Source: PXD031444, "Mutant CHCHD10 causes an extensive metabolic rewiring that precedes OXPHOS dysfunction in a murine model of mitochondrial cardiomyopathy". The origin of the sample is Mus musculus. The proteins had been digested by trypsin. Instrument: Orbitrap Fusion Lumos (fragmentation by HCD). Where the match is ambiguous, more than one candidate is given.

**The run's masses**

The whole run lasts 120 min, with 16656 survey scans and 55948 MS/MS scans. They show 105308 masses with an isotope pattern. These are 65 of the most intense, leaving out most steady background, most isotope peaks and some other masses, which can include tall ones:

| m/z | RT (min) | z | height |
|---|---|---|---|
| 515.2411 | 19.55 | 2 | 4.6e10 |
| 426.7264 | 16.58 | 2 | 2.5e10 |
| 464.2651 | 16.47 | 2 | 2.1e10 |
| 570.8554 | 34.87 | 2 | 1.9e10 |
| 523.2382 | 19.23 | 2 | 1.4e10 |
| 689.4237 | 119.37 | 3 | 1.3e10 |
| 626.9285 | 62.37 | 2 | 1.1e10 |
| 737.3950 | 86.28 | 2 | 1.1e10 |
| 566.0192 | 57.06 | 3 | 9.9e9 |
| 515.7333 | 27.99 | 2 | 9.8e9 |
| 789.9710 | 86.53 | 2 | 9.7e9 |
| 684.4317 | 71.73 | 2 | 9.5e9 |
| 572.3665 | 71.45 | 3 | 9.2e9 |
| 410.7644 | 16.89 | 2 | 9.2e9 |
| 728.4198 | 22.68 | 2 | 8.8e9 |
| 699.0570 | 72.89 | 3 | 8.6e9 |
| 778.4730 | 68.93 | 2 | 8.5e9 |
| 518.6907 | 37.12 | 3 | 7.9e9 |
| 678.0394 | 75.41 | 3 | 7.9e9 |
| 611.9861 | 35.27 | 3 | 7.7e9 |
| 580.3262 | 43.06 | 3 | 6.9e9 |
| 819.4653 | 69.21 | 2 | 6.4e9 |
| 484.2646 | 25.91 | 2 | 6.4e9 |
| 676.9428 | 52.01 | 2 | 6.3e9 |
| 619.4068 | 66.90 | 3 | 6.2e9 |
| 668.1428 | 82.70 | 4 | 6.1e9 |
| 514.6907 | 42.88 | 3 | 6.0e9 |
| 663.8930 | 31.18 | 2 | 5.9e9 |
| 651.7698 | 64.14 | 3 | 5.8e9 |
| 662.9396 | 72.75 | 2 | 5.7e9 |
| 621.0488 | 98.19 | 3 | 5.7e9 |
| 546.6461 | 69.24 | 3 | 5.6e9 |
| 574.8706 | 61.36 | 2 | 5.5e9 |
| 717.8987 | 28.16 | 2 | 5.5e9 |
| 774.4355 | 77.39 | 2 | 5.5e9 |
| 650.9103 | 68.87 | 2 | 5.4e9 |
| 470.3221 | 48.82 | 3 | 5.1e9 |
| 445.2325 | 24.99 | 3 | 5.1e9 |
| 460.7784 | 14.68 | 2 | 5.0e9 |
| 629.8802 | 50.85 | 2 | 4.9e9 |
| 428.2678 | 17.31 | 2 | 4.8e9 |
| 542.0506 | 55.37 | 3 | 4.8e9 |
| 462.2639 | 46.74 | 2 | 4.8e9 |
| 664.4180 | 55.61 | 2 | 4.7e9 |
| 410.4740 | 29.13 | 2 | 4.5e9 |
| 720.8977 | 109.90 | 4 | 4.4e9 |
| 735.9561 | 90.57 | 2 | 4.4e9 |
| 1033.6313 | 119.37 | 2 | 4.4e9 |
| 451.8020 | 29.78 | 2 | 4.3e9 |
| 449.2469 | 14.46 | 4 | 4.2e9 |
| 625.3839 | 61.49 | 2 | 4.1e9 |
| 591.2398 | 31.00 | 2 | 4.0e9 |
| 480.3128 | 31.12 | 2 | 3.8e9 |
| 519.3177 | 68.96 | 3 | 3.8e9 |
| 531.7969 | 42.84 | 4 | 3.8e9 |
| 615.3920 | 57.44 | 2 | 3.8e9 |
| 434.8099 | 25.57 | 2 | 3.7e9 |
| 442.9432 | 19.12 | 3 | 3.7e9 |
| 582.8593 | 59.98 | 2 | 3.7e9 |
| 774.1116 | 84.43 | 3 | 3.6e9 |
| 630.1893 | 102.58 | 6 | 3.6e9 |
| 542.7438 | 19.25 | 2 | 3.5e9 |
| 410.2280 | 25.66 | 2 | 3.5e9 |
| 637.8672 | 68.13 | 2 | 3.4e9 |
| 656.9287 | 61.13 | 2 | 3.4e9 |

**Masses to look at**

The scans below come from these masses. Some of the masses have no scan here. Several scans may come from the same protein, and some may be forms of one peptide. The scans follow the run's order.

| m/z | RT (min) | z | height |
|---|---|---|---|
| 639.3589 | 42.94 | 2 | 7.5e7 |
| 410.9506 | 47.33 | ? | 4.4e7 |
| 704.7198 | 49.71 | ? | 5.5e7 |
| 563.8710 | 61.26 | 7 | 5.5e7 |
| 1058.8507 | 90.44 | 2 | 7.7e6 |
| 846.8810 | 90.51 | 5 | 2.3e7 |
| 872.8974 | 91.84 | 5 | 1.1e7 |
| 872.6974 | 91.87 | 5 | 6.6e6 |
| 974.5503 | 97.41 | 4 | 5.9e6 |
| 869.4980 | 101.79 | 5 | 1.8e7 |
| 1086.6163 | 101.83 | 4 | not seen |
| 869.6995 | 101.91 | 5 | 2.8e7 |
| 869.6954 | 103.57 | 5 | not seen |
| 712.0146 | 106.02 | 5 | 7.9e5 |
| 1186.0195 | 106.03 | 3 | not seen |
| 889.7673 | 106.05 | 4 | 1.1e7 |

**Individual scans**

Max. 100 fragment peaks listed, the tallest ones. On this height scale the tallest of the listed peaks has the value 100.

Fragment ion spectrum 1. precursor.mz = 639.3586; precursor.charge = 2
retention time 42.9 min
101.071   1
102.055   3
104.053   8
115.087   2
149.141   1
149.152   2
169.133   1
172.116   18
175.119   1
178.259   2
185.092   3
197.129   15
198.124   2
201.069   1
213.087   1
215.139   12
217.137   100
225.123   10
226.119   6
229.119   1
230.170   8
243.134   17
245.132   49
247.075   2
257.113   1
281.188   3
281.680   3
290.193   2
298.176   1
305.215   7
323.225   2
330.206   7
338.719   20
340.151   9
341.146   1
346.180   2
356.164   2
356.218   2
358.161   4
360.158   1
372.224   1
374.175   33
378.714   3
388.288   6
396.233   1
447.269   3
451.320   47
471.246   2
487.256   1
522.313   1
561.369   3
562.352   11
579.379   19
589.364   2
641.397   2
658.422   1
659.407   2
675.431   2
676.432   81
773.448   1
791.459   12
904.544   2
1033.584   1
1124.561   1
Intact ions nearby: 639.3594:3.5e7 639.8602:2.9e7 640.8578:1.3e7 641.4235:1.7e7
Assigned peaks: 451.320 y1 +K[+304.2071], 579.379 y2 +Q, 676.432 y3 +P, 791.459 y4 +D, 396.233 y4 2+, 904.544 y5 +I, 1033.584 y6 +E, 245.132 b2 +ML, 374.175 b3 +E, 487.256 b4 +I, 561.369 y2-H2O, 562.352 y2-NH3, 658.422 y3-H2O, 659.407 y3-NH3, 773.448 y4-H2O, 356.164 b3-H2O, 217.137 a2, 346.180 a3, 185.092 DP-CO internal, 198.124 PQ-CO internal, 213.087 DP internal, 215.139 LE-CO internal, 225.123 LE-H2O internal, 226.119 PQ internal, 229.119 ID internal, 243.134 LE internal, 340.151 EID-H2O internal, 341.146 DPQ internal, 356.218 LEI internal, 358.161 EID internal, 471.246 LEID internal, 101.071 imm Q, 102.055 imm E, 104.053 imm M, 305.215 whole tag
First choice: MLEIDPQK[+304.2071]
How sure: very high, 99%

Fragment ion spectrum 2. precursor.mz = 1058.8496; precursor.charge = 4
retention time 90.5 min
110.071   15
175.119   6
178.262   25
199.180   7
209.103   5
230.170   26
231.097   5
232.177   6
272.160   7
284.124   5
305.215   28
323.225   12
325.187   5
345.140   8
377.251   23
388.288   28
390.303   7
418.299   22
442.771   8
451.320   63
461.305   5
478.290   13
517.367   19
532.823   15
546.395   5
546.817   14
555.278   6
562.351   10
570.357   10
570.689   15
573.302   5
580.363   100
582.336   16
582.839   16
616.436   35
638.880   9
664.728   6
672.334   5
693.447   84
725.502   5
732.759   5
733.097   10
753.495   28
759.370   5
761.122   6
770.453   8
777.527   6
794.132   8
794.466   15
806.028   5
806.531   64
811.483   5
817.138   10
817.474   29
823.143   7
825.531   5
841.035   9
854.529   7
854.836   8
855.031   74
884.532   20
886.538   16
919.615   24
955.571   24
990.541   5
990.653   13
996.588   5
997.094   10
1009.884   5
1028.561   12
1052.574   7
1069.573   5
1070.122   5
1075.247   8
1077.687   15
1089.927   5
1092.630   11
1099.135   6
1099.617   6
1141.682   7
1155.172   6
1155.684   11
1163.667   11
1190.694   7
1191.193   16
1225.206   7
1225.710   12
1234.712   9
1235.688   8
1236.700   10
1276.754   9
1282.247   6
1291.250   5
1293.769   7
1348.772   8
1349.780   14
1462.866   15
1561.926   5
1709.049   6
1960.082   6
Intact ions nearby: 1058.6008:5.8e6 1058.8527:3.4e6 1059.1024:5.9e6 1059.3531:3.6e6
Assigned peaks: 451.320 y1 +K[+304.2071], 580.363 y2 +E, 693.447 y3 +I, 806.531 y4 +L, 919.615 y5 +L, 990.653 y6 +A, 1077.687 y7 +S, 418.299 b1 +[+304.2071]-I, 517.367 b2 +V, 616.436 b3 +V, 753.495 b4 +H, 377.251 b4 2+, 884.532 b5 +M, 442.771 b5 2+, 955.571 b6 +A, 478.290 b6 2+, 1092.630 b7 +H, 546.817 b7 2+, 1163.667 b8 +A, 582.336 b8 2+, 1276.754 b9 +L, 638.880 b9 2+, 1709.049 b10 +K[+304.2071], 855.031 b10 2+, 570.357 b10 3+, 996.588 b13 2+ +PGE, 664.728 b13 3+, 1070.122 b14 2+ +F, 732.759 b15 3+ +G, 1155.172 b16 2+ +L, 770.453 b16 3+, 1190.694 b17 2+ +A, 794.132 b17 3+, 823.143 b18 3+ +S, 990.541 b23 3+, 1028.561 b25 3+ +GG, 562.351 y2-H2O, 1225.206 b18-H2O 2+, 1282.247 b19-NH3 2+, 390.303 a1, 725.502 a4, 209.103 AH internal, 272.160 LAS internal, 284.124 PGE internal, 546.395 LK[+304.2071] internal, 110.071 imm H, 305.215 whole tag, 570.689 b10 3+ isotope, 582.839 b8 2+ isotope, 733.097 b15 3+ isotope, 794.466 b17 3+ isotope, 997.094 b13 2+ isotope, 1155.684 b16 2+ isotope, 1191.193 b17 2+ isotope, 1225.710 b18-H2O 2+ isotope
First choice: [+304.2071]-IVVHMAHALK[+304.2071]PGEFGLASIC[+57.0215]N[+0.9840]GGGGASALLIEK[+304.2071] via the M+1 peak
How sure: low, 50%
Alternatives: [+304.2071]-IVVHMAHALK[+304.2071]PGEFGLASIC[+57.0215]NGGGGASALLIEK[+304.2071] via the M+2 peak [low, 40%]
A deamidated peptide is hard to tell from a heavier isotope of the unmodified one.

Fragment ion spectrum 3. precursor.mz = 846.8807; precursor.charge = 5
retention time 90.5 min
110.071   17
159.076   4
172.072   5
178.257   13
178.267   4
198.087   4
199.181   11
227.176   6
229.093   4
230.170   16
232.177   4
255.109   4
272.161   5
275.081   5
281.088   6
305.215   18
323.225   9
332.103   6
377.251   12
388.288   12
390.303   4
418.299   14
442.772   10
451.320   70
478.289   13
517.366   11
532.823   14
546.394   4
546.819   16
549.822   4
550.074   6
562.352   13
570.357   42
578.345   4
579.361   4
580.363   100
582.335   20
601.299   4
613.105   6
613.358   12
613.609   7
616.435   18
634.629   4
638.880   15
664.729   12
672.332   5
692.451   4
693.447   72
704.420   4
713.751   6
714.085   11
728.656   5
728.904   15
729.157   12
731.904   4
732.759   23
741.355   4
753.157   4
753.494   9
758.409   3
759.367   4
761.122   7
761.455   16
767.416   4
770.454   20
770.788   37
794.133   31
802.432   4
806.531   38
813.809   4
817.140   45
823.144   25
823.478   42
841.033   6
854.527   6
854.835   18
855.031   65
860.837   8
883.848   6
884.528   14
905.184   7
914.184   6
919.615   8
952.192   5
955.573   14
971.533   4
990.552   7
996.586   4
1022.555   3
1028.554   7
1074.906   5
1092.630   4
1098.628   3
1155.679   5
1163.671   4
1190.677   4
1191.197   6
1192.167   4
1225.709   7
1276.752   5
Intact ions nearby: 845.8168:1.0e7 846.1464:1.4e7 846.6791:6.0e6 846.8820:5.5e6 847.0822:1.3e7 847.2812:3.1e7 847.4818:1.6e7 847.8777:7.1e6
Assigned peaks: 451.320 y1 +K[+304.2071], 580.363 y2 +E, 693.447 y3 +I, 806.531 y4 +L, 919.615 y5 +L, 418.299 b1 +[+304.2071]-I, 517.366 b2 +V, 616.435 b3 +V, 753.494 b4 +H, 377.251 b4 2+, 884.528 b5 +M, 442.772 b5 2+, 955.573 b6 +A, 478.289 b6 2+, 1092.630 b7 +H, 546.819 b7 2+, 1163.671 b8 +A, 582.335 b8 2+, 1276.752 b9 +L, 638.880 b9 2+, 855.031 b10 2+ +K[+304.2071], 570.357 b10 3+, 996.586 b13 2+ +PGE, 664.729 b13 3+, 713.751 b14 3+ +F, 1098.628 b15 2+ +G, 732.759 b15 3+, 770.454 b16 3+ +L, 794.133 b17 3+ +A, 823.144 b18 3+ +S, 860.837 b19 3+ +I, 914.184 b20 3+ +C[+57.0215], 952.192 b21 3+ +N, 562.352 y2-H2O, 390.303 a1, 159.076 AS internal, 172.072 NG internal, 199.181 LL-CO internal, 227.176 LL internal, 229.093 NGG internal, 272.161 LAS internal, 275.081 C[+57.0215]N internal, 332.103 C[+57.0215]NG internal, 546.394 LK[+304.2071] internal, 601.299 PGEFGL internal, 110.071 imm H, 305.215 whole tag, 714.085 b14 3+ isotope, 770.788 b16 3+ isotope, 823.478 b18 3+ isotope
First choice: [+304.2071]-IVVHMAHALK[+304.2071]PGEFGLASIC[+57.0215]NGGGGASALLIEK[+304.2071]
How sure: very high, 99%

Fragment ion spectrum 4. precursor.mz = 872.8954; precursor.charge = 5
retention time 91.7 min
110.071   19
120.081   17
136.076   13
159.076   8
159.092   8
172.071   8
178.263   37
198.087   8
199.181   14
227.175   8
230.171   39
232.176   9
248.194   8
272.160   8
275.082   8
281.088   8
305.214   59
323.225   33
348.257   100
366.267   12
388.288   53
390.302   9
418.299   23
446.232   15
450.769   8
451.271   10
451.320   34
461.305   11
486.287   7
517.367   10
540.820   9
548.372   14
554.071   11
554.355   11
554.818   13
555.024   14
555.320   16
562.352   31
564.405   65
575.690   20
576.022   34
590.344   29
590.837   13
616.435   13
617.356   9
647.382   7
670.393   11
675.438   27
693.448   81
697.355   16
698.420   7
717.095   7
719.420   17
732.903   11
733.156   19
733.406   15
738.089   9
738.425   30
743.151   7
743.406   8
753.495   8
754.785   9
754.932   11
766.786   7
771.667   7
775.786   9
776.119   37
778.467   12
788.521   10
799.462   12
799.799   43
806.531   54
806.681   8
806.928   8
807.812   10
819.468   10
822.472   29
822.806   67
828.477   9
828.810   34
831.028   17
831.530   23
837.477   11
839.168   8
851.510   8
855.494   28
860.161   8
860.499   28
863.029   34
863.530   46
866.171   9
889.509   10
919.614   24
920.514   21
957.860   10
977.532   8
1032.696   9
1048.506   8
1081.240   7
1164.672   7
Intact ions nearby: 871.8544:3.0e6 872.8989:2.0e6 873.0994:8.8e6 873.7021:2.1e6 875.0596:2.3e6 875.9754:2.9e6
Compared with scan 3, the neutral mass is about 130.07 Da heavier. Recurring here: scan 3's b1, b2, b3 and b4.
Assigned peaks: 564.405 y2 +K[+304.2071]L, 693.448 y3 +E, 806.531 y4 +I, 919.614 y5 +L, 1032.696 y6 +L, 418.299 b1 +[+304.2071]-I, 517.367 b2 +V, 616.435 b3 +V, 753.495 b4 +H, 450.769 b5 2+ +M[+15.9949], 486.287 b6 2+ +A, 554.818 b7 2+ +H, 863.029 b10 2+ +ALK[+304.2071], 575.690 b10 3+, 738.089 b15 3+, 775.786 b16 3+ +L, 799.462 b17 3+ +A, 828.477 b18 3+ +S, 866.171 b19 3+ +I, 957.860 b21 3+ +C[+57.0215]N[+0.9840], 675.438 y3-H2O, 788.521 y4-H2O, 390.302 a1, 172.071 GGG internal, 272.160 LAS internal, 110.071 imm H, 120.081 imm F, 305.214 whole tag, 555.320 b7 2+ isotope, 576.022 b10 3+ isotope, 863.530 b10 2+ isotope
First choice: [+304.2071]-IVVHM[+15.9949]AHALK[+304.2071]PGEFGLASIC[+57.0215]N[+0.9840]GGGGASALLIEK[+304.2071]L
How sure: moderate, 75%
Alternatives: [+304.2071]-IVVHM[+15.9949]AHALK[+304.2071]PGEFGLASIC[+57.0215]NGGGGASALLIEK[+304.2071]L via the M+1 peak [very low, 15%]
A deamidated peptide is hard to tell from a heavier isotope of the unmodified one.

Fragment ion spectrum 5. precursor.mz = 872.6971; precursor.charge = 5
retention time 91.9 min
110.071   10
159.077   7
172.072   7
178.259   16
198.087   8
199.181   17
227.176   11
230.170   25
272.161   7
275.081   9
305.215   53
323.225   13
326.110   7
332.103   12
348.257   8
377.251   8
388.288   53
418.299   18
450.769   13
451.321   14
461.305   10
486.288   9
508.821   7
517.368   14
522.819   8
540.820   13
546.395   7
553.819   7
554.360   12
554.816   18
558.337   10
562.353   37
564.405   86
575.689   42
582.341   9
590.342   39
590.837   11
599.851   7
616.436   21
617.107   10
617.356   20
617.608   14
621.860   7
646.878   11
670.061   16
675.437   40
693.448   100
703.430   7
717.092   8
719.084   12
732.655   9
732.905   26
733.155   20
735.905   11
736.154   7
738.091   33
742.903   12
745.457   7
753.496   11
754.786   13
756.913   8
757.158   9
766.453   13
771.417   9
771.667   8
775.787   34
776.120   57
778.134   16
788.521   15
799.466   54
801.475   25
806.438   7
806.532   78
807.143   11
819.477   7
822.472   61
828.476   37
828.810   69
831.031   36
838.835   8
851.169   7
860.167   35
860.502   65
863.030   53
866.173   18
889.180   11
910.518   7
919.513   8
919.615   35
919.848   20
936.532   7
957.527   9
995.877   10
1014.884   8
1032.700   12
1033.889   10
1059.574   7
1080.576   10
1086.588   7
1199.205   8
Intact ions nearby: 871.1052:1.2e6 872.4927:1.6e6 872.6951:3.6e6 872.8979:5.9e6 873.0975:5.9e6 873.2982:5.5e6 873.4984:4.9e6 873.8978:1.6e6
Against scan 3, the neutral mass is about 129.08 Da heavier. Shared peaks include that scan's b1, b2, b3, b4 and b4 2+. Moved by the same mass, divided by the ion's charge: that scan's b8 2+ to 646.878 (b9 2+ here), b15 3+ to 775.787 (b16 3+ here), b18 3+ to 866.173 (b19 3+ here).
Assigned peaks: 564.405 y2 +K[+304.2071]L, 693.448 y3 +E, 806.532 y4 +I, 919.615 y5 +L, 1032.700 y6 +L, 745.457 y13 2+, 418.299 b1 +[+304.2071]-I, 517.368 b2 +V, 616.436 b3 +V, 753.496 b4 +H, 377.251 b4 2+, 450.769 b5 2+ +M[+15.9949], 486.288 b6 2+ +A, 554.816 b7 2+ +H, 646.878 b9 2+ +AL, 863.030 b10 2+ +K[+304.2071], 575.689 b10 3+, 670.061 b13 3+ +PGE, 719.084 b14 3+ +F, 738.091 b15 3+ +G, 775.787 b16 3+ +L, 799.466 b17 3+ +A, 828.476 b18 3+ +S, 866.173 b19 3+ +I, 919.513 b20 3+ +C[+57.0215], 957.527 b21 3+ +N, 546.395 y2-H2O, 675.437 y3-H2O, 788.521 y4-H2O, 159.077 AS internal, 172.072 NG internal, 199.181 LL-CO internal, 227.176 LL internal, 272.161 LAS internal, 275.081 C[+57.0215]N internal, 332.103 C[+57.0215]NG internal, 562.353 EK[+304.2071] internal, 110.071 imm H, 305.215 whole tag, 776.120 b16 3+ isotope, 828.810 b18 3+ isotope, 919.848 b20 3+ isotope
First choice: [+304.2071]-IVVHM[+15.9949]AHALK[+304.2071]PGEFGLASIC[+57.0215]NGGGGASALLIEK[+304.2071]L
How sure: very high, 99%

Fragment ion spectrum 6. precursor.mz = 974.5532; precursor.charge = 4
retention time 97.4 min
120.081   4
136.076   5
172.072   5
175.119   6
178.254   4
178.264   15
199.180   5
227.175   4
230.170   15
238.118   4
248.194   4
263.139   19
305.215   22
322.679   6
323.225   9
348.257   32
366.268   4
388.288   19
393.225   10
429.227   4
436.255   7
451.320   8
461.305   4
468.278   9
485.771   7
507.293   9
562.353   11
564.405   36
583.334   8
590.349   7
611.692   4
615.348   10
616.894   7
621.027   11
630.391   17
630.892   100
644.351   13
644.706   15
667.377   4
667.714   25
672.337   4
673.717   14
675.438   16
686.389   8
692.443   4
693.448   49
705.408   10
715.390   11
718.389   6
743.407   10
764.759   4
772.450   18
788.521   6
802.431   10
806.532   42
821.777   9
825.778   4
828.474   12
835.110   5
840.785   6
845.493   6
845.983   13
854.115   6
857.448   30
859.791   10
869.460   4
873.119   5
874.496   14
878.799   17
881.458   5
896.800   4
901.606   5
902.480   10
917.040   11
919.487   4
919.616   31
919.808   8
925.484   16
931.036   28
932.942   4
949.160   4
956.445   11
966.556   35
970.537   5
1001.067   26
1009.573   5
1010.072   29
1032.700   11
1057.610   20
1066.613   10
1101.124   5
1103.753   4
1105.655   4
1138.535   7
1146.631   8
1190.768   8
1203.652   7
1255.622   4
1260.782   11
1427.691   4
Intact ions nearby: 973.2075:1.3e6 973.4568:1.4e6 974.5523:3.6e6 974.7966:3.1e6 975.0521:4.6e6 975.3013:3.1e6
Against scan 5, this peptide measures about 464.27 Da lighter. Shared peaks include scan 5's y2, y3, y4, y5 and y6. Moved by the same mass, divided by the ion's charge: that scan's b7 2+ to 322.679 (b3 2+ here), b10 2+ to 630.892 (b6 2+ here), b15 3+ to 583.334 (b11 3+ here), b16 3+ to 621.027 (b12 3+ here), b17 3+ to 644.706 (b13 3+ here).
Assigned peaks: 564.405 y2 +K[+304.2071]L, 693.448 y3 +E, 806.532 y4 +I, 919.616 y5 +L, 1032.700 y6 +L, 1190.768 y8 +SA, 436.255 b1 +[+304.2071]-M, 507.293 b2 +A, 644.351 b3 +H, 322.679 b3 2+, 715.390 b4 +A, 828.474 b5 +L, 1260.782 b6 +K[+304.2071], 630.892 b6 2+, 772.450 b9 2+ +PGE, 845.983 b10 2+ +F, 874.496 b11 2+ +G, 583.334 b11 3+, 931.036 b12 2+ +L, 621.027 b12 3+, 966.556 b13 2+ +A, 644.706 b13 3+, 1010.072 b14 2+ +S, 673.717 b14 3+, 1066.613 b15 2+ +I, 1146.631 b16 2+ +C[+57.0215], 764.759 b16 3+, 1203.652 b17 2+ +N, 821.777 b18 3+ +G, 840.785 b19 3+ +G, 859.791 b20 3+ +G, 878.799 b21 3+ +G, 902.480 b22 3+ +A, 675.438 y3-H2O, 788.521 y4-H2O, 901.606 y5-H2O, 1001.067 b14-H2O 2+, 1057.610 b15-H2O 2+, 172.072 NG internal, 199.180 LL-CO internal, 227.175 LL internal, 393.225 AHAL internal, 562.353 EK[+304.2071] internal, 120.081 imm F, 305.215 whole tag
First choice: [+304.2071]-MAHALK[+304.2071]PGEFGLASIC[+57.0215]NGGGGASALLIEK[+304.2071]L
How sure: very high, 99%

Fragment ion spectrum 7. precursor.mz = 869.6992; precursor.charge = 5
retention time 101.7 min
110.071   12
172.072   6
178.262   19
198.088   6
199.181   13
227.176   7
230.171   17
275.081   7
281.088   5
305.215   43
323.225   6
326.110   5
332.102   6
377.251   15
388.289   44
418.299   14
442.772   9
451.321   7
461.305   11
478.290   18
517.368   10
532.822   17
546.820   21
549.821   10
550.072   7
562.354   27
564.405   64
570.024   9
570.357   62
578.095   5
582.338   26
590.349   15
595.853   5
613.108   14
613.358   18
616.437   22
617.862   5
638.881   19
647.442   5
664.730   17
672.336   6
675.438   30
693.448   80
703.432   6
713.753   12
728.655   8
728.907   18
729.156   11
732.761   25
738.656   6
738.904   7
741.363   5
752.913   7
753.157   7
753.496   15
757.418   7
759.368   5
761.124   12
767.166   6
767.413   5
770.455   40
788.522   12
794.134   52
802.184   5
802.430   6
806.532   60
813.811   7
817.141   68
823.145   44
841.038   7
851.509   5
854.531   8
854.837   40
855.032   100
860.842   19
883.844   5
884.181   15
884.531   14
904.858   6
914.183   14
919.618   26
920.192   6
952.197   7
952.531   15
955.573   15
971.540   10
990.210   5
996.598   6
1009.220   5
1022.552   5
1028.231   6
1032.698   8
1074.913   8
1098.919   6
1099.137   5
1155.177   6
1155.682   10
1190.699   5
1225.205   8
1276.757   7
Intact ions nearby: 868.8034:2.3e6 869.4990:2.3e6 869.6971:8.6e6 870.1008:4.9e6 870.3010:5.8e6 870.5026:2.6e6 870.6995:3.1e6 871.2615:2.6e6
Assigned peaks: 564.405 y2 +K[+304.2071]L, 693.448 y3 +E, 806.532 y4 +I, 919.618 y5 +L, 1032.698 y6 +L, 418.299 b1 +[+304.2071]-I, 517.368 b2 +V, 616.437 b3 +V, 753.496 b4 +H, 377.251 b4 2+, 884.531 b5 +M, 442.772 b5 2+, 955.573 b6 +A, 478.290 b6 2+, 546.820 b7 2+ +H, 582.338 b8 2+ +A, 1276.757 b9 +L, 638.881 b9 2+, 855.032 b10 2+ +K[+304.2071], 570.357 b10 3+, 996.598 b13 2+ +PGE, 664.730 b13 3+, 713.753 b14 3+ +F, 732.761 b15 3+ +G, 1155.177 b16 2+ +L, 770.455 b16 3+, 1190.699 b17 2+ +A, 794.134 b17 3+, 823.145 b18 3+ +S, 860.842 b19 3+ +I, 914.183 b20 3+ +C[+57.0215], 952.197 b21 3+ +N, 990.210 b23 3+ +GG, 1009.220 b24 3+ +G, 1028.231 b25 3+ +G, 675.438 y3-H2O, 788.522 y4-H2O, 1225.205 b18-H2O 2+, 172.072 NG internal, 199.181 LL-CO internal, 227.176 LL internal, 275.081 C[+57.0215]N internal, 332.102 C[+57.0215]NG internal, 562.354 EK[+304.2071] internal, 110.071 imm H, 305.215 whole tag, 952.531 b21 3+ isotope, 1155.682 b16 2+ isotope
First choice: [+304.2071]-IVVHMAHALK[+304.2071]PGEFGLASIC[+57.0215]NGGGGASALLIEK[+304.2071]L via the M+1 peak
How sure: moderate, 80%
Alternatives: [+304.2071]-IVVHMAHALK[+304.2071]PGEFGLASIC[+57.0215]N[+0.9840]GGGGASALLIEK[+304.2071]L [very low, 20%]
A deamidated peptide is hard to tell from a heavier isotope of the unmodified one.

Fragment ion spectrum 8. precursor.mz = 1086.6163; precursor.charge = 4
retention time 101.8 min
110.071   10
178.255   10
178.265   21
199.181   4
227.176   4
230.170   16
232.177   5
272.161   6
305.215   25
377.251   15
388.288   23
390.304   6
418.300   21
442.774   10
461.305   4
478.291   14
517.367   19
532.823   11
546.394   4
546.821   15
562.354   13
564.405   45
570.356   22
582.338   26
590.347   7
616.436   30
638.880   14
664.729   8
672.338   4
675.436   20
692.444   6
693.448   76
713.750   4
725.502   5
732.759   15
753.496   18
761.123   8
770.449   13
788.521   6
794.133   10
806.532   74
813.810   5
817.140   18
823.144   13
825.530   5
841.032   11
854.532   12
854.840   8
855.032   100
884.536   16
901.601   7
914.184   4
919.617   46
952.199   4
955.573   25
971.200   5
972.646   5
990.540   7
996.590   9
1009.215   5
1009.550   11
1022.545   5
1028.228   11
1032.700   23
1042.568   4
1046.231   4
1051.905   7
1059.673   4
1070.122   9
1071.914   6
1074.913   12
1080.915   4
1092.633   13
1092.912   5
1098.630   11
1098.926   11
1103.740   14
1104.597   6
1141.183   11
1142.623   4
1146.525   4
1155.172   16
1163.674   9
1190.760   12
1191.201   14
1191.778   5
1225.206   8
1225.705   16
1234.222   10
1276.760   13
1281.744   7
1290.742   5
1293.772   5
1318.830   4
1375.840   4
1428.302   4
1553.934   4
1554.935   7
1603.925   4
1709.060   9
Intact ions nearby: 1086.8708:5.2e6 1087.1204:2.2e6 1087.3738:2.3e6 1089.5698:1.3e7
Compared with scan 5, this peptide measures about 16.01 Da lighter. Recurring here: that scan's b3, b4, b4 2+, y2, y3, y4, y5 and y6. Moved by the same mass, divided by the ion's charge: that scan's b5 2+ to 442.774, b6 2+ to 478.291, b7 2+ to 546.821, b9 2+ to 638.880, b10 2+ to 855.032.
Assigned peaks: 564.405 y2 +K[+304.2071]L, 693.448 y3 +E, 806.532 y4 +I, 919.617 y5 +L, 1032.700 y6 +L, 1103.740 y7 +A, 1190.760 y8 +S, 1318.830 y10 +GA, 1375.840 y11 +G, 1603.925 y14 +NGG, 418.300 b1 +[+304.2071]-I, 517.367 b2 +V, 616.436 b3 +V, 753.496 b4 +H, 377.251 b4 2+, 884.536 b5 +M, 442.774 b5 2+, 955.573 b6 +A, 478.291 b6 2+, 1092.633 b7 +H, 546.821 b7 2+, 1163.674 b8 +A, 582.338 b8 2+, 1276.760 b9 +L, 638.880 b9 2+, 1709.060 b10 +K[+304.2071], 855.032 b10 2+, 570.356 b10 3+, 996.590 b13 2+ +PGE, 664.729 b13 3+, 1070.122 b14 2+ +F, 713.750 b14 3+, 1098.630 b15 2+ +G, 732.759 b15 3+, 1155.172 b16 2+ +L, 770.449 b16 3+, 794.133 b17 3+ +A, 1234.222 b18 2+ +S, 823.144 b18 3+, 914.184 b20 3+ +IC[+57.0215], 952.199 b21 3+ +N, 971.200 b22 3+ +G, 1009.215 b24 3+ +GG, 1028.228 b25 3+ +G, 1051.905 b26 3+ +A, 1080.915 b27 3+ +S, 1104.597 b28 3+ +A, 546.394 y2-H2O, 675.436 y3-H2O, 788.521 y4-H2O, 901.601 y5-H2O, 1009.550 y18-NH3 2+, 1225.206 b18-H2O 2+, 1225.705 b18-NH3 2+, 1281.744 b19-H2O 2+, 390.304 a1, 725.502 a4, 199.181 LL-CO internal, 227.176 LL internal, 272.161 LAS internal, 562.354 EK[+304.2071] internal, 110.071 imm H, 305.215 whole tag
First choice: [+304.2071]-IVVHMAHALK[+304.2071]PGEFGLASIC[+57.0215]NGGGGASALLIEK[+304.2071]L
How sure: very high, 99%

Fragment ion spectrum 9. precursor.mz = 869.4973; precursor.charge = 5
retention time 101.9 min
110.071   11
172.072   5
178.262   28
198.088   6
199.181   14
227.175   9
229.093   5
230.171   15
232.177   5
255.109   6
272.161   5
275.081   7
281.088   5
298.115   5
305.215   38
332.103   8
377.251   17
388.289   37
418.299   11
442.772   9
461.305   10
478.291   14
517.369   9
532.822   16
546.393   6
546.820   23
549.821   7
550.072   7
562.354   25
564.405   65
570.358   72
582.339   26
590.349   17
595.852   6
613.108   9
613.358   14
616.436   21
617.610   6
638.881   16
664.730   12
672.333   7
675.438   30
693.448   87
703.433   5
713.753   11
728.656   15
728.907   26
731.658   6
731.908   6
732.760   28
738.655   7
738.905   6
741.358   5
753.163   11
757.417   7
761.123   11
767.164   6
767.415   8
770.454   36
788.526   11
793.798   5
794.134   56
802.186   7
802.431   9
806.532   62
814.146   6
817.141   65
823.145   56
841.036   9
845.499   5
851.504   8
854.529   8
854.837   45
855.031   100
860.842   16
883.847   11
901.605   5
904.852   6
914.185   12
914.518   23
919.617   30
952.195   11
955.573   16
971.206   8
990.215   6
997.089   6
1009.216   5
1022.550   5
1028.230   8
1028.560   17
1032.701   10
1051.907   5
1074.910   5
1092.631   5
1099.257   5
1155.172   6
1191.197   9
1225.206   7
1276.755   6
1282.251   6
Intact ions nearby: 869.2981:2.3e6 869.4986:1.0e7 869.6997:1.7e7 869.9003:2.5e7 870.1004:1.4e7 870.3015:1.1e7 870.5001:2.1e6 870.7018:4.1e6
The same neutral mass as scan 8, at another charge and at about the same time. Shared peaks include that scan's b24 3+, b25 3+, b26 3+, y2, y3, y4, y5 and y6.
Assigned peaks: 564.405 y2 +K[+304.2071]L, 693.448 y3 +E, 806.532 y4 +I, 919.617 y5 +L, 1032.701 y6 +L, 418.299 b1 +[+304.2071]-I, 517.369 b2 +V, 616.436 b3 +V, 377.251 b4 2+ +H, 442.772 b5 2+ +M, 955.573 b6 +A, 478.291 b6 2+, 1092.631 b7 +H, 546.820 b7 2+, 582.339 b8 2+ +A, 1276.755 b9 +L, 638.881 b9 2+, 855.031 b10 2+ +K[+304.2071], 570.358 b10 3+, 664.730 b13 3+ +PGE, 713.753 b14 3+ +F, 732.760 b15 3+ +G, 1155.172 b16 2+ +L, 770.454 b16 3+, 794.134 b17 3+ +A, 823.145 b18 3+ +S, 860.842 b19 3+ +I, 914.185 b20 3+ +C[+57.0215], 952.195 b21 3+ +N, 971.206 b22 3+ +G, 990.215 b23 3+ +G, 1009.216 b24 3+ +G, 1028.230 b25 3+ +G, 1051.907 b26 3+ +A, 546.393 y2-H2O, 675.438 y3-H2O, 788.526 y4-H2O, 901.605 y5-H2O, 1225.206 b18-H2O 2+, 1282.251 b19-NH3 2+, 172.072 NG internal, 199.181 LL-CO internal, 227.175 LL internal, 229.093 NGG internal, 272.161 LAS internal, 275.081 C[+57.0215]N internal, 332.103 C[+57.0215]NG internal, 562.354 EK[+304.2071] internal, 110.071 imm H, 305.215 whole tag, 914.518 b20 3+ isotope, 1028.560 b25 3+ isotope
First choice: [+304.2071]-IVVHMAHALK[+304.2071]PGEFGLASIC[+57.0215]NGGGGASALLIEK[+304.2071]L
How sure: very high, 99%

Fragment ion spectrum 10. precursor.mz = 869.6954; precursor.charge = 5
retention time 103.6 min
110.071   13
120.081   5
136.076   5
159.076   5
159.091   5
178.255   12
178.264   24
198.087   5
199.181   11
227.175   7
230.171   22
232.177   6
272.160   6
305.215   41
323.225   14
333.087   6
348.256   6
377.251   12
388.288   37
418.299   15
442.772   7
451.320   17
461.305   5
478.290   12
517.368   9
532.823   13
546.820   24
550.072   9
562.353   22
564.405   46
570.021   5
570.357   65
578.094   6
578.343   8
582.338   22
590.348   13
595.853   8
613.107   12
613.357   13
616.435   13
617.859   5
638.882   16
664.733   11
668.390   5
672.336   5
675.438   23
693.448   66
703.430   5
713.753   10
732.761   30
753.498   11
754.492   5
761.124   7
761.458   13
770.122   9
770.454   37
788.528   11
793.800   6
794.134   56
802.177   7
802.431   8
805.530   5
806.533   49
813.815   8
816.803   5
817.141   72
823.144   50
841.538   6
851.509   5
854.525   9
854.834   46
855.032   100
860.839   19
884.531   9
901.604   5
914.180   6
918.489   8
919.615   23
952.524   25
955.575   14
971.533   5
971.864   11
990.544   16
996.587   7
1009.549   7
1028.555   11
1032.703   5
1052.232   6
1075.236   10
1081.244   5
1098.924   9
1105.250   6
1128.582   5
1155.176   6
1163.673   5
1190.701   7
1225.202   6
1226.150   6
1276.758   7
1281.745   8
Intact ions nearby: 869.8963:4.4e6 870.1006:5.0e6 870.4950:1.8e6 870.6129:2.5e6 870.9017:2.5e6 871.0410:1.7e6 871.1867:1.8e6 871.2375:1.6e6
Relative to scan 9, the neutral mass is about 0.99 Da heavier. Shared peaks include scan 9's b18 3+, b19 3+, b20 3+, y2, y3, y4, y5 and y6. Moved by the same mass, divided by the ion's charge: scan 9's b21 3+ to 952.524, b22 3+ to 971.533, b23 3+ to 990.544, b24 3+ to 1009.549, b25 3+ to 1028.555.
Assigned peaks: 564.405 y2 +K[+304.2071]L, 693.448 y3 +E, 806.533 y4 +I, 919.615 y5 +L, 1032.703 y6 +L, 418.299 b1 +[+304.2071]-I, 517.368 b2 +V, 616.435 b3 +V, 753.498 b4 +H, 377.251 b4 2+, 884.531 b5 +M, 442.772 b5 2+, 955.575 b6 +A, 478.290 b6 2+, 546.820 b7 2+ +H, 1163.673 b8 +A, 582.338 b8 2+, 1276.758 b9 +L, 638.882 b9 2+, 855.032 b10 2+ +K[+304.2071], 570.357 b10 3+, 996.587 b13 2+ +PGE, 664.733 b13 3+, 713.753 b14 3+ +F, 732.761 b15 3+ +G, 1155.176 b16 2+ +L, 770.454 b16 3+, 1190.701 b17 2+ +A, 794.134 b17 3+, 823.144 b18 3+ +S, 860.839 b19 3+ +I, 914.180 b20 3+ +C[+57.0215], 952.524 b21 3+ +N[+0.9840], 971.533 b22 3+ +G, 990.544 b23 3+ +G, 1009.549 b24 3+ +G, 1028.555 b25 3+ +G, 1052.232 b26 3+ +A, 1081.244 b27 3+ +S, 675.438 y3-H2O, 788.528 y4-H2O, 901.604 y5-H2O, 1225.202 b18-H2O 2+, 1281.745 b19-H2O 2+, 159.076 AS internal, 199.181 LL-CO internal, 227.175 LL internal, 272.160 LAS internal, 333.087 C[+57.0215]N[+0.9840]G internal, 562.353 EK[+304.2071] internal, 754.492 HALK[+304.2071] internal, 110.071 imm H, 120.081 imm F, 305.215 whole tag, 971.864 b22 3+ isotope
First choice: [+304.2071]-IVVHMAHALK[+304.2071]PGEFGLASIC[+57.0215]N[+0.9840]GGGGASALLIEK[+304.2071]L
How sure: moderate, 75%
Alternatives: [+304.2071]-IVVHMAHALK[+304.2071]PGEFGLASIC[+57.0215]NGGGGASALLIEK[+304.2071]L via the M+1 peak [very low, 5%]
A deamidated peptide is hard to tell from a heavier isotope of the unmodified one.

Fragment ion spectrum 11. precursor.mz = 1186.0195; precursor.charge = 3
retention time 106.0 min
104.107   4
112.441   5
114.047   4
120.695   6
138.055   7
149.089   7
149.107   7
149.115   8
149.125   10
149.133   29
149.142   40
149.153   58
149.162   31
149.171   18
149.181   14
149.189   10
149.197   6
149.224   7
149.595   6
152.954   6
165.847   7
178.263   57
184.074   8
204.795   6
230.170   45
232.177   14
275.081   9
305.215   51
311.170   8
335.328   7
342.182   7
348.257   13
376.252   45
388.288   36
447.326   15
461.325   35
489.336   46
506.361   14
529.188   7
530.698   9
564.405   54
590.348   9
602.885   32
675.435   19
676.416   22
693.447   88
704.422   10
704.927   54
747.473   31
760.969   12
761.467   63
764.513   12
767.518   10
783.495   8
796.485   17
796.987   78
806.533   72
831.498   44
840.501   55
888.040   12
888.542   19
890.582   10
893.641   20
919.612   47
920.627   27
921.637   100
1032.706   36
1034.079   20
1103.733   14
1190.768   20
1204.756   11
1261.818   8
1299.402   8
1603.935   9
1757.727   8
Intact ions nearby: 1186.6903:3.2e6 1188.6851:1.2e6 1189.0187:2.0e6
Relative to scan 6, the neutral mass is about 339.15 Da lighter. The peaks in common include that scan's y2, y3, y4, y5, y6 and y8. Moved by the same mass, divided by the ion's charge: that scan's b4 to 376.252 (b1 here), b5 to 489.336 (b2 here), b6 to 921.637 (b3 here), b6 2+ to 461.325 (b3 2+ here), b9 2+ to 602.885 (b6 2+ here).
Assigned peaks: 564.405 y2 +K[+304.2071]L, 693.447 y3 +E, 806.533 y4 +I, 919.612 y5 +L, 1032.706 y6 +L, 1103.733 y7 +A, 1190.768 y8 +S, 1261.818 y9 +A, 1603.935 y14, 376.252 b1 +[+304.2071]-A, 489.336 b2 +L, 921.637 b3 +K[+304.2071], 461.325 b3 2+, 1204.756 b6 +PGE, 602.885 b6 2+, 676.416 b7 2+ +F, 704.927 b8 2+ +G, 761.467 b9 2+ +L, 796.987 b10 2+ +A, 840.501 b11 2+ +S, 1034.079 b14 2+ +IC[+57.0215]N, 675.435 y3-H2O, 831.498 b11-H2O 2+, 888.040 b12-H2O 2+, 348.257 a1, 893.641 a3, 275.081 C[+57.0215]N internal, 305.215 whole tag, 888.542 b12-H2O 2+ isotope
First choice: [+304.2071]-ALK[+304.2071]PGEFGLASIC[+57.0215]NGGGGASALLIEK[+304.2071]L
How sure: very high, 99%

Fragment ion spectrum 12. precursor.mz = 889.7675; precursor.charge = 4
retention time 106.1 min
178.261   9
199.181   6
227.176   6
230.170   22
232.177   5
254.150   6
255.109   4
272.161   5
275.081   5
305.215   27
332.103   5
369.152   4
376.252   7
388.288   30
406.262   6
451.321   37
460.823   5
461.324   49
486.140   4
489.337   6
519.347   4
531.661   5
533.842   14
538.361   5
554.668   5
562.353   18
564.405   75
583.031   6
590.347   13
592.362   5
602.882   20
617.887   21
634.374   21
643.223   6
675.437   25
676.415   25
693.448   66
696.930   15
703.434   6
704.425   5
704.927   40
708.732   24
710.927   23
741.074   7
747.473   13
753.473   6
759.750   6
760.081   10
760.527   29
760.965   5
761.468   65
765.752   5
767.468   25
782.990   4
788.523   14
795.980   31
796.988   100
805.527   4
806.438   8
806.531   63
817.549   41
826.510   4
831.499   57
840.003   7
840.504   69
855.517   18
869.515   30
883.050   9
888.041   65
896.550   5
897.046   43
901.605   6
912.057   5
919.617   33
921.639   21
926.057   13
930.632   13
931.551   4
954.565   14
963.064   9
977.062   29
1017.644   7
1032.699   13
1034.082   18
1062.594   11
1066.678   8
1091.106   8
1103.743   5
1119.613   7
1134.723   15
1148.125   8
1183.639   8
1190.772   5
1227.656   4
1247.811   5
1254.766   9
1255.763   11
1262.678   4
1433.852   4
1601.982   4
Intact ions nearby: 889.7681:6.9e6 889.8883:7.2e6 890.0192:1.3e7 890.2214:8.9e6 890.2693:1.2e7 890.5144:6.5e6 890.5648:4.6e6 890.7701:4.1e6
The same neutral mass as scan 11, in a different charge state and at about the same time. The peaks in common include that scan's b14 2+, y2, y3, y4, y5, y6, y7 and y8.
Assigned peaks: 564.405 y2 +K[+304.2071]L, 693.448 y3 +E, 806.531 y4 +I, 919.617 y5 +L, 1032.699 y6 +L, 1103.743 y7 +A, 1190.772 y8 +S, 376.252 b1 +[+304.2071]-A, 489.337 b2 +L, 921.639 b3 +K[+304.2071], 461.324 b3 2+, 538.361 b5 2+ +PG, 602.882 b6 2+ +E, 676.415 b7 2+ +F, 704.927 b8 2+ +G, 761.468 b9 2+ +L, 796.988 b10 2+ +A, 840.504 b11 2+ +S, 897.046 b12 2+ +I, 977.062 b13 2+ +C[+57.0215], 1034.082 b14 2+ +N, 1062.594 b15 2+ +G, 1091.106 b16 2+ +G, 1119.613 b17 2+ +G, 1148.125 b18 2+ +G, 1183.639 b19 2+ +A, 1262.678 b21 2+ +SA, 675.437 y3-H2O, 788.523 y4-H2O, 901.605 y5-H2O, 831.499 b11-H2O 2+, 888.041 b12-H2O 2+, 199.181 LL-CO internal, 227.176 LL internal, 254.150 LAS-H2O internal, 272.161 LAS internal, 275.081 C[+57.0215]N internal, 332.103 C[+57.0215]NG internal, 562.353 EK[+304.2071] internal, 305.215 whole tag
First choice: [+304.2071]-ALK[+304.2071]PGEFGLASIC[+57.0215]NGGGGASALLIEK[+304.2071]L
How sure: very high, 99%

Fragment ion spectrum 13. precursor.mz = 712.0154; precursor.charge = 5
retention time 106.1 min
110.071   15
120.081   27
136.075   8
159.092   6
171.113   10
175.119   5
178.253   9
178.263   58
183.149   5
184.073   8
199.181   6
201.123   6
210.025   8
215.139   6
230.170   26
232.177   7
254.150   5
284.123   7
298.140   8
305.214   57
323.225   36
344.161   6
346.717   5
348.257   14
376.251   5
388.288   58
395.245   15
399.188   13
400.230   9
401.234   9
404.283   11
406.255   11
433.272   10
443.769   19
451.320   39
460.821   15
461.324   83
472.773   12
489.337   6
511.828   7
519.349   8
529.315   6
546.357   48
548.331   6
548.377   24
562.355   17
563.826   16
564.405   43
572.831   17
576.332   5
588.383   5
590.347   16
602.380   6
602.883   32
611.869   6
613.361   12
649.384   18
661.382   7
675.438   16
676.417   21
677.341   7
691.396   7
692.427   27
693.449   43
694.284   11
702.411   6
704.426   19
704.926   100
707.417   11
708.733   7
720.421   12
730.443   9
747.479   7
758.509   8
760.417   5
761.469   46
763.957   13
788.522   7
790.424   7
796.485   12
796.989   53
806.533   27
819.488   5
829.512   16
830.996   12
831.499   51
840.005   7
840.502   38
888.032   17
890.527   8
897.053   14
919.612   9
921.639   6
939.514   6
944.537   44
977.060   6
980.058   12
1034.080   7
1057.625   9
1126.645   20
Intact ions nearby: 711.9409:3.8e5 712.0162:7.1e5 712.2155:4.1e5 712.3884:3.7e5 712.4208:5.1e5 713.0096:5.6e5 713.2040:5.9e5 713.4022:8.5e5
The same neutral mass as scan 12, in a different charge state and at about the same time. Recurring here: that scan's b11 2+, b12 2+, b13 2+, b14 2+, y2, y3, y4 and y5.
Assigned peaks: 564.405 y2 +K[+304.2071]L, 693.449 y3 +E, 806.533 y4 +I, 919.612 y5 +L, 376.251 b1 +[+304.2071]-A, 489.337 b2 +L, 921.639 b3 +K[+304.2071], 461.324 b3 2+, 602.883 b6 2+ +PGE, 676.417 b7 2+ +F, 704.926 b8 2+ +G, 761.469 b9 2+ +L, 796.989 b10 2+ +A, 840.502 b11 2+ +S, 897.053 b12 2+ +I, 977.060 b13 2+ +C[+57.0215], 1034.080 b14 2+ +N, 675.438 y3-H2O, 788.522 y4-H2O, 831.499 b11-H2O 2+, 888.032 b12-H2O 2+, 348.257 a1, 284.123 PGE internal, 120.081 imm F, 305.214 whole tag
First choice: [+304.2071]-ALK[+304.2071]PGEFGLASIC[+57.0215]NGGGGASALLIEK[+304.2071]L
How sure: very high, 99%

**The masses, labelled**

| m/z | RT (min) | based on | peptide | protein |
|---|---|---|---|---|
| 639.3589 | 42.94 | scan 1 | MLEIDPQK[+304.2071] | Acat1 |
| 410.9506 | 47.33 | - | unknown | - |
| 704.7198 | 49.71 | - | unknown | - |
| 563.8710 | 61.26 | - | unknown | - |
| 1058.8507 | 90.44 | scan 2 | [+304.2071]-IVVHMAHALK[+304.2071]PGEFGLASIC[+57.0215]N[+0.9840]GGGGASALLIEK[+304.2071] via the M+1 peak (uncertain) | Acat1 |
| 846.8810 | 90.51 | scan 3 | [+304.2071]-IVVHMAHALK[+304.2071]PGEFGLASIC[+57.0215]NGGGGASALLIEK[+304.2071] | Acat1 |
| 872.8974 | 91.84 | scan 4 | [+304.2071]-IVVHM[+15.9949]AHALK[+304.2071]PGEFGLASIC[+57.0215]N[+0.9840]GGGGASALLIEK[+304.2071]L (uncertain) | Acat1 |
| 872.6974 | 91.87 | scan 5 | [+304.2071]-IVVHM[+15.9949]AHALK[+304.2071]PGEFGLASIC[+57.0215]NGGGGASALLIEK[+304.2071]L | Acat1 |
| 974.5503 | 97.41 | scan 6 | [+304.2071]-MAHALK[+304.2071]PGEFGLASIC[+57.0215]NGGGGASALLIEK[+304.2071]L | Acat1 |
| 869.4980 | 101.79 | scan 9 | [+304.2071]-IVVHMAHALK[+304.2071]PGEFGLASIC[+57.0215]NGGGGASALLIEK[+304.2071]L | Acat1 |
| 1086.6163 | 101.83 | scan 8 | [+304.2071]-IVVHMAHALK[+304.2071]PGEFGLASIC[+57.0215]NGGGGASALLIEK[+304.2071]L | Acat1 |
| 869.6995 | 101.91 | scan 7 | [+304.2071]-IVVHMAHALK[+304.2071]PGEFGLASIC[+57.0215]NGGGGASALLIEK[+304.2071]L via the M+1 peak (uncertain) | Acat1 |
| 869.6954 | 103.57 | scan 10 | [+304.2071]-IVVHMAHALK[+304.2071]PGEFGLASIC[+57.0215]N[+0.9840]GGGGASALLIEK[+304.2071]L (uncertain) | Acat1 |
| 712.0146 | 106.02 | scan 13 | [+304.2071]-ALK[+304.2071]PGEFGLASIC[+57.0215]NGGGGASALLIEK[+304.2071]L | Acat1 |
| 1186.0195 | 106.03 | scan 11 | [+304.2071]-ALK[+304.2071]PGEFGLASIC[+57.0215]NGGGGASALLIEK[+304.2071]L | Acat1 |
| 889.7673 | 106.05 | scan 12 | [+304.2071]-ALK[+304.2071]PGEFGLASIC[+57.0215]NGGGGASALLIEK[+304.2071]L | Acat1 |

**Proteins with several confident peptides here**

- Scans 1, 2, 3, 4, 5, 6, 7, 8, 9, 10, 11, 12 and 13: 5 peptides of Acetyl-CoA acetyltransferase, mitochondrial (Acat1, Q8QZT1). These scans cover residues 363-370 and 391-424 of its 424 residues.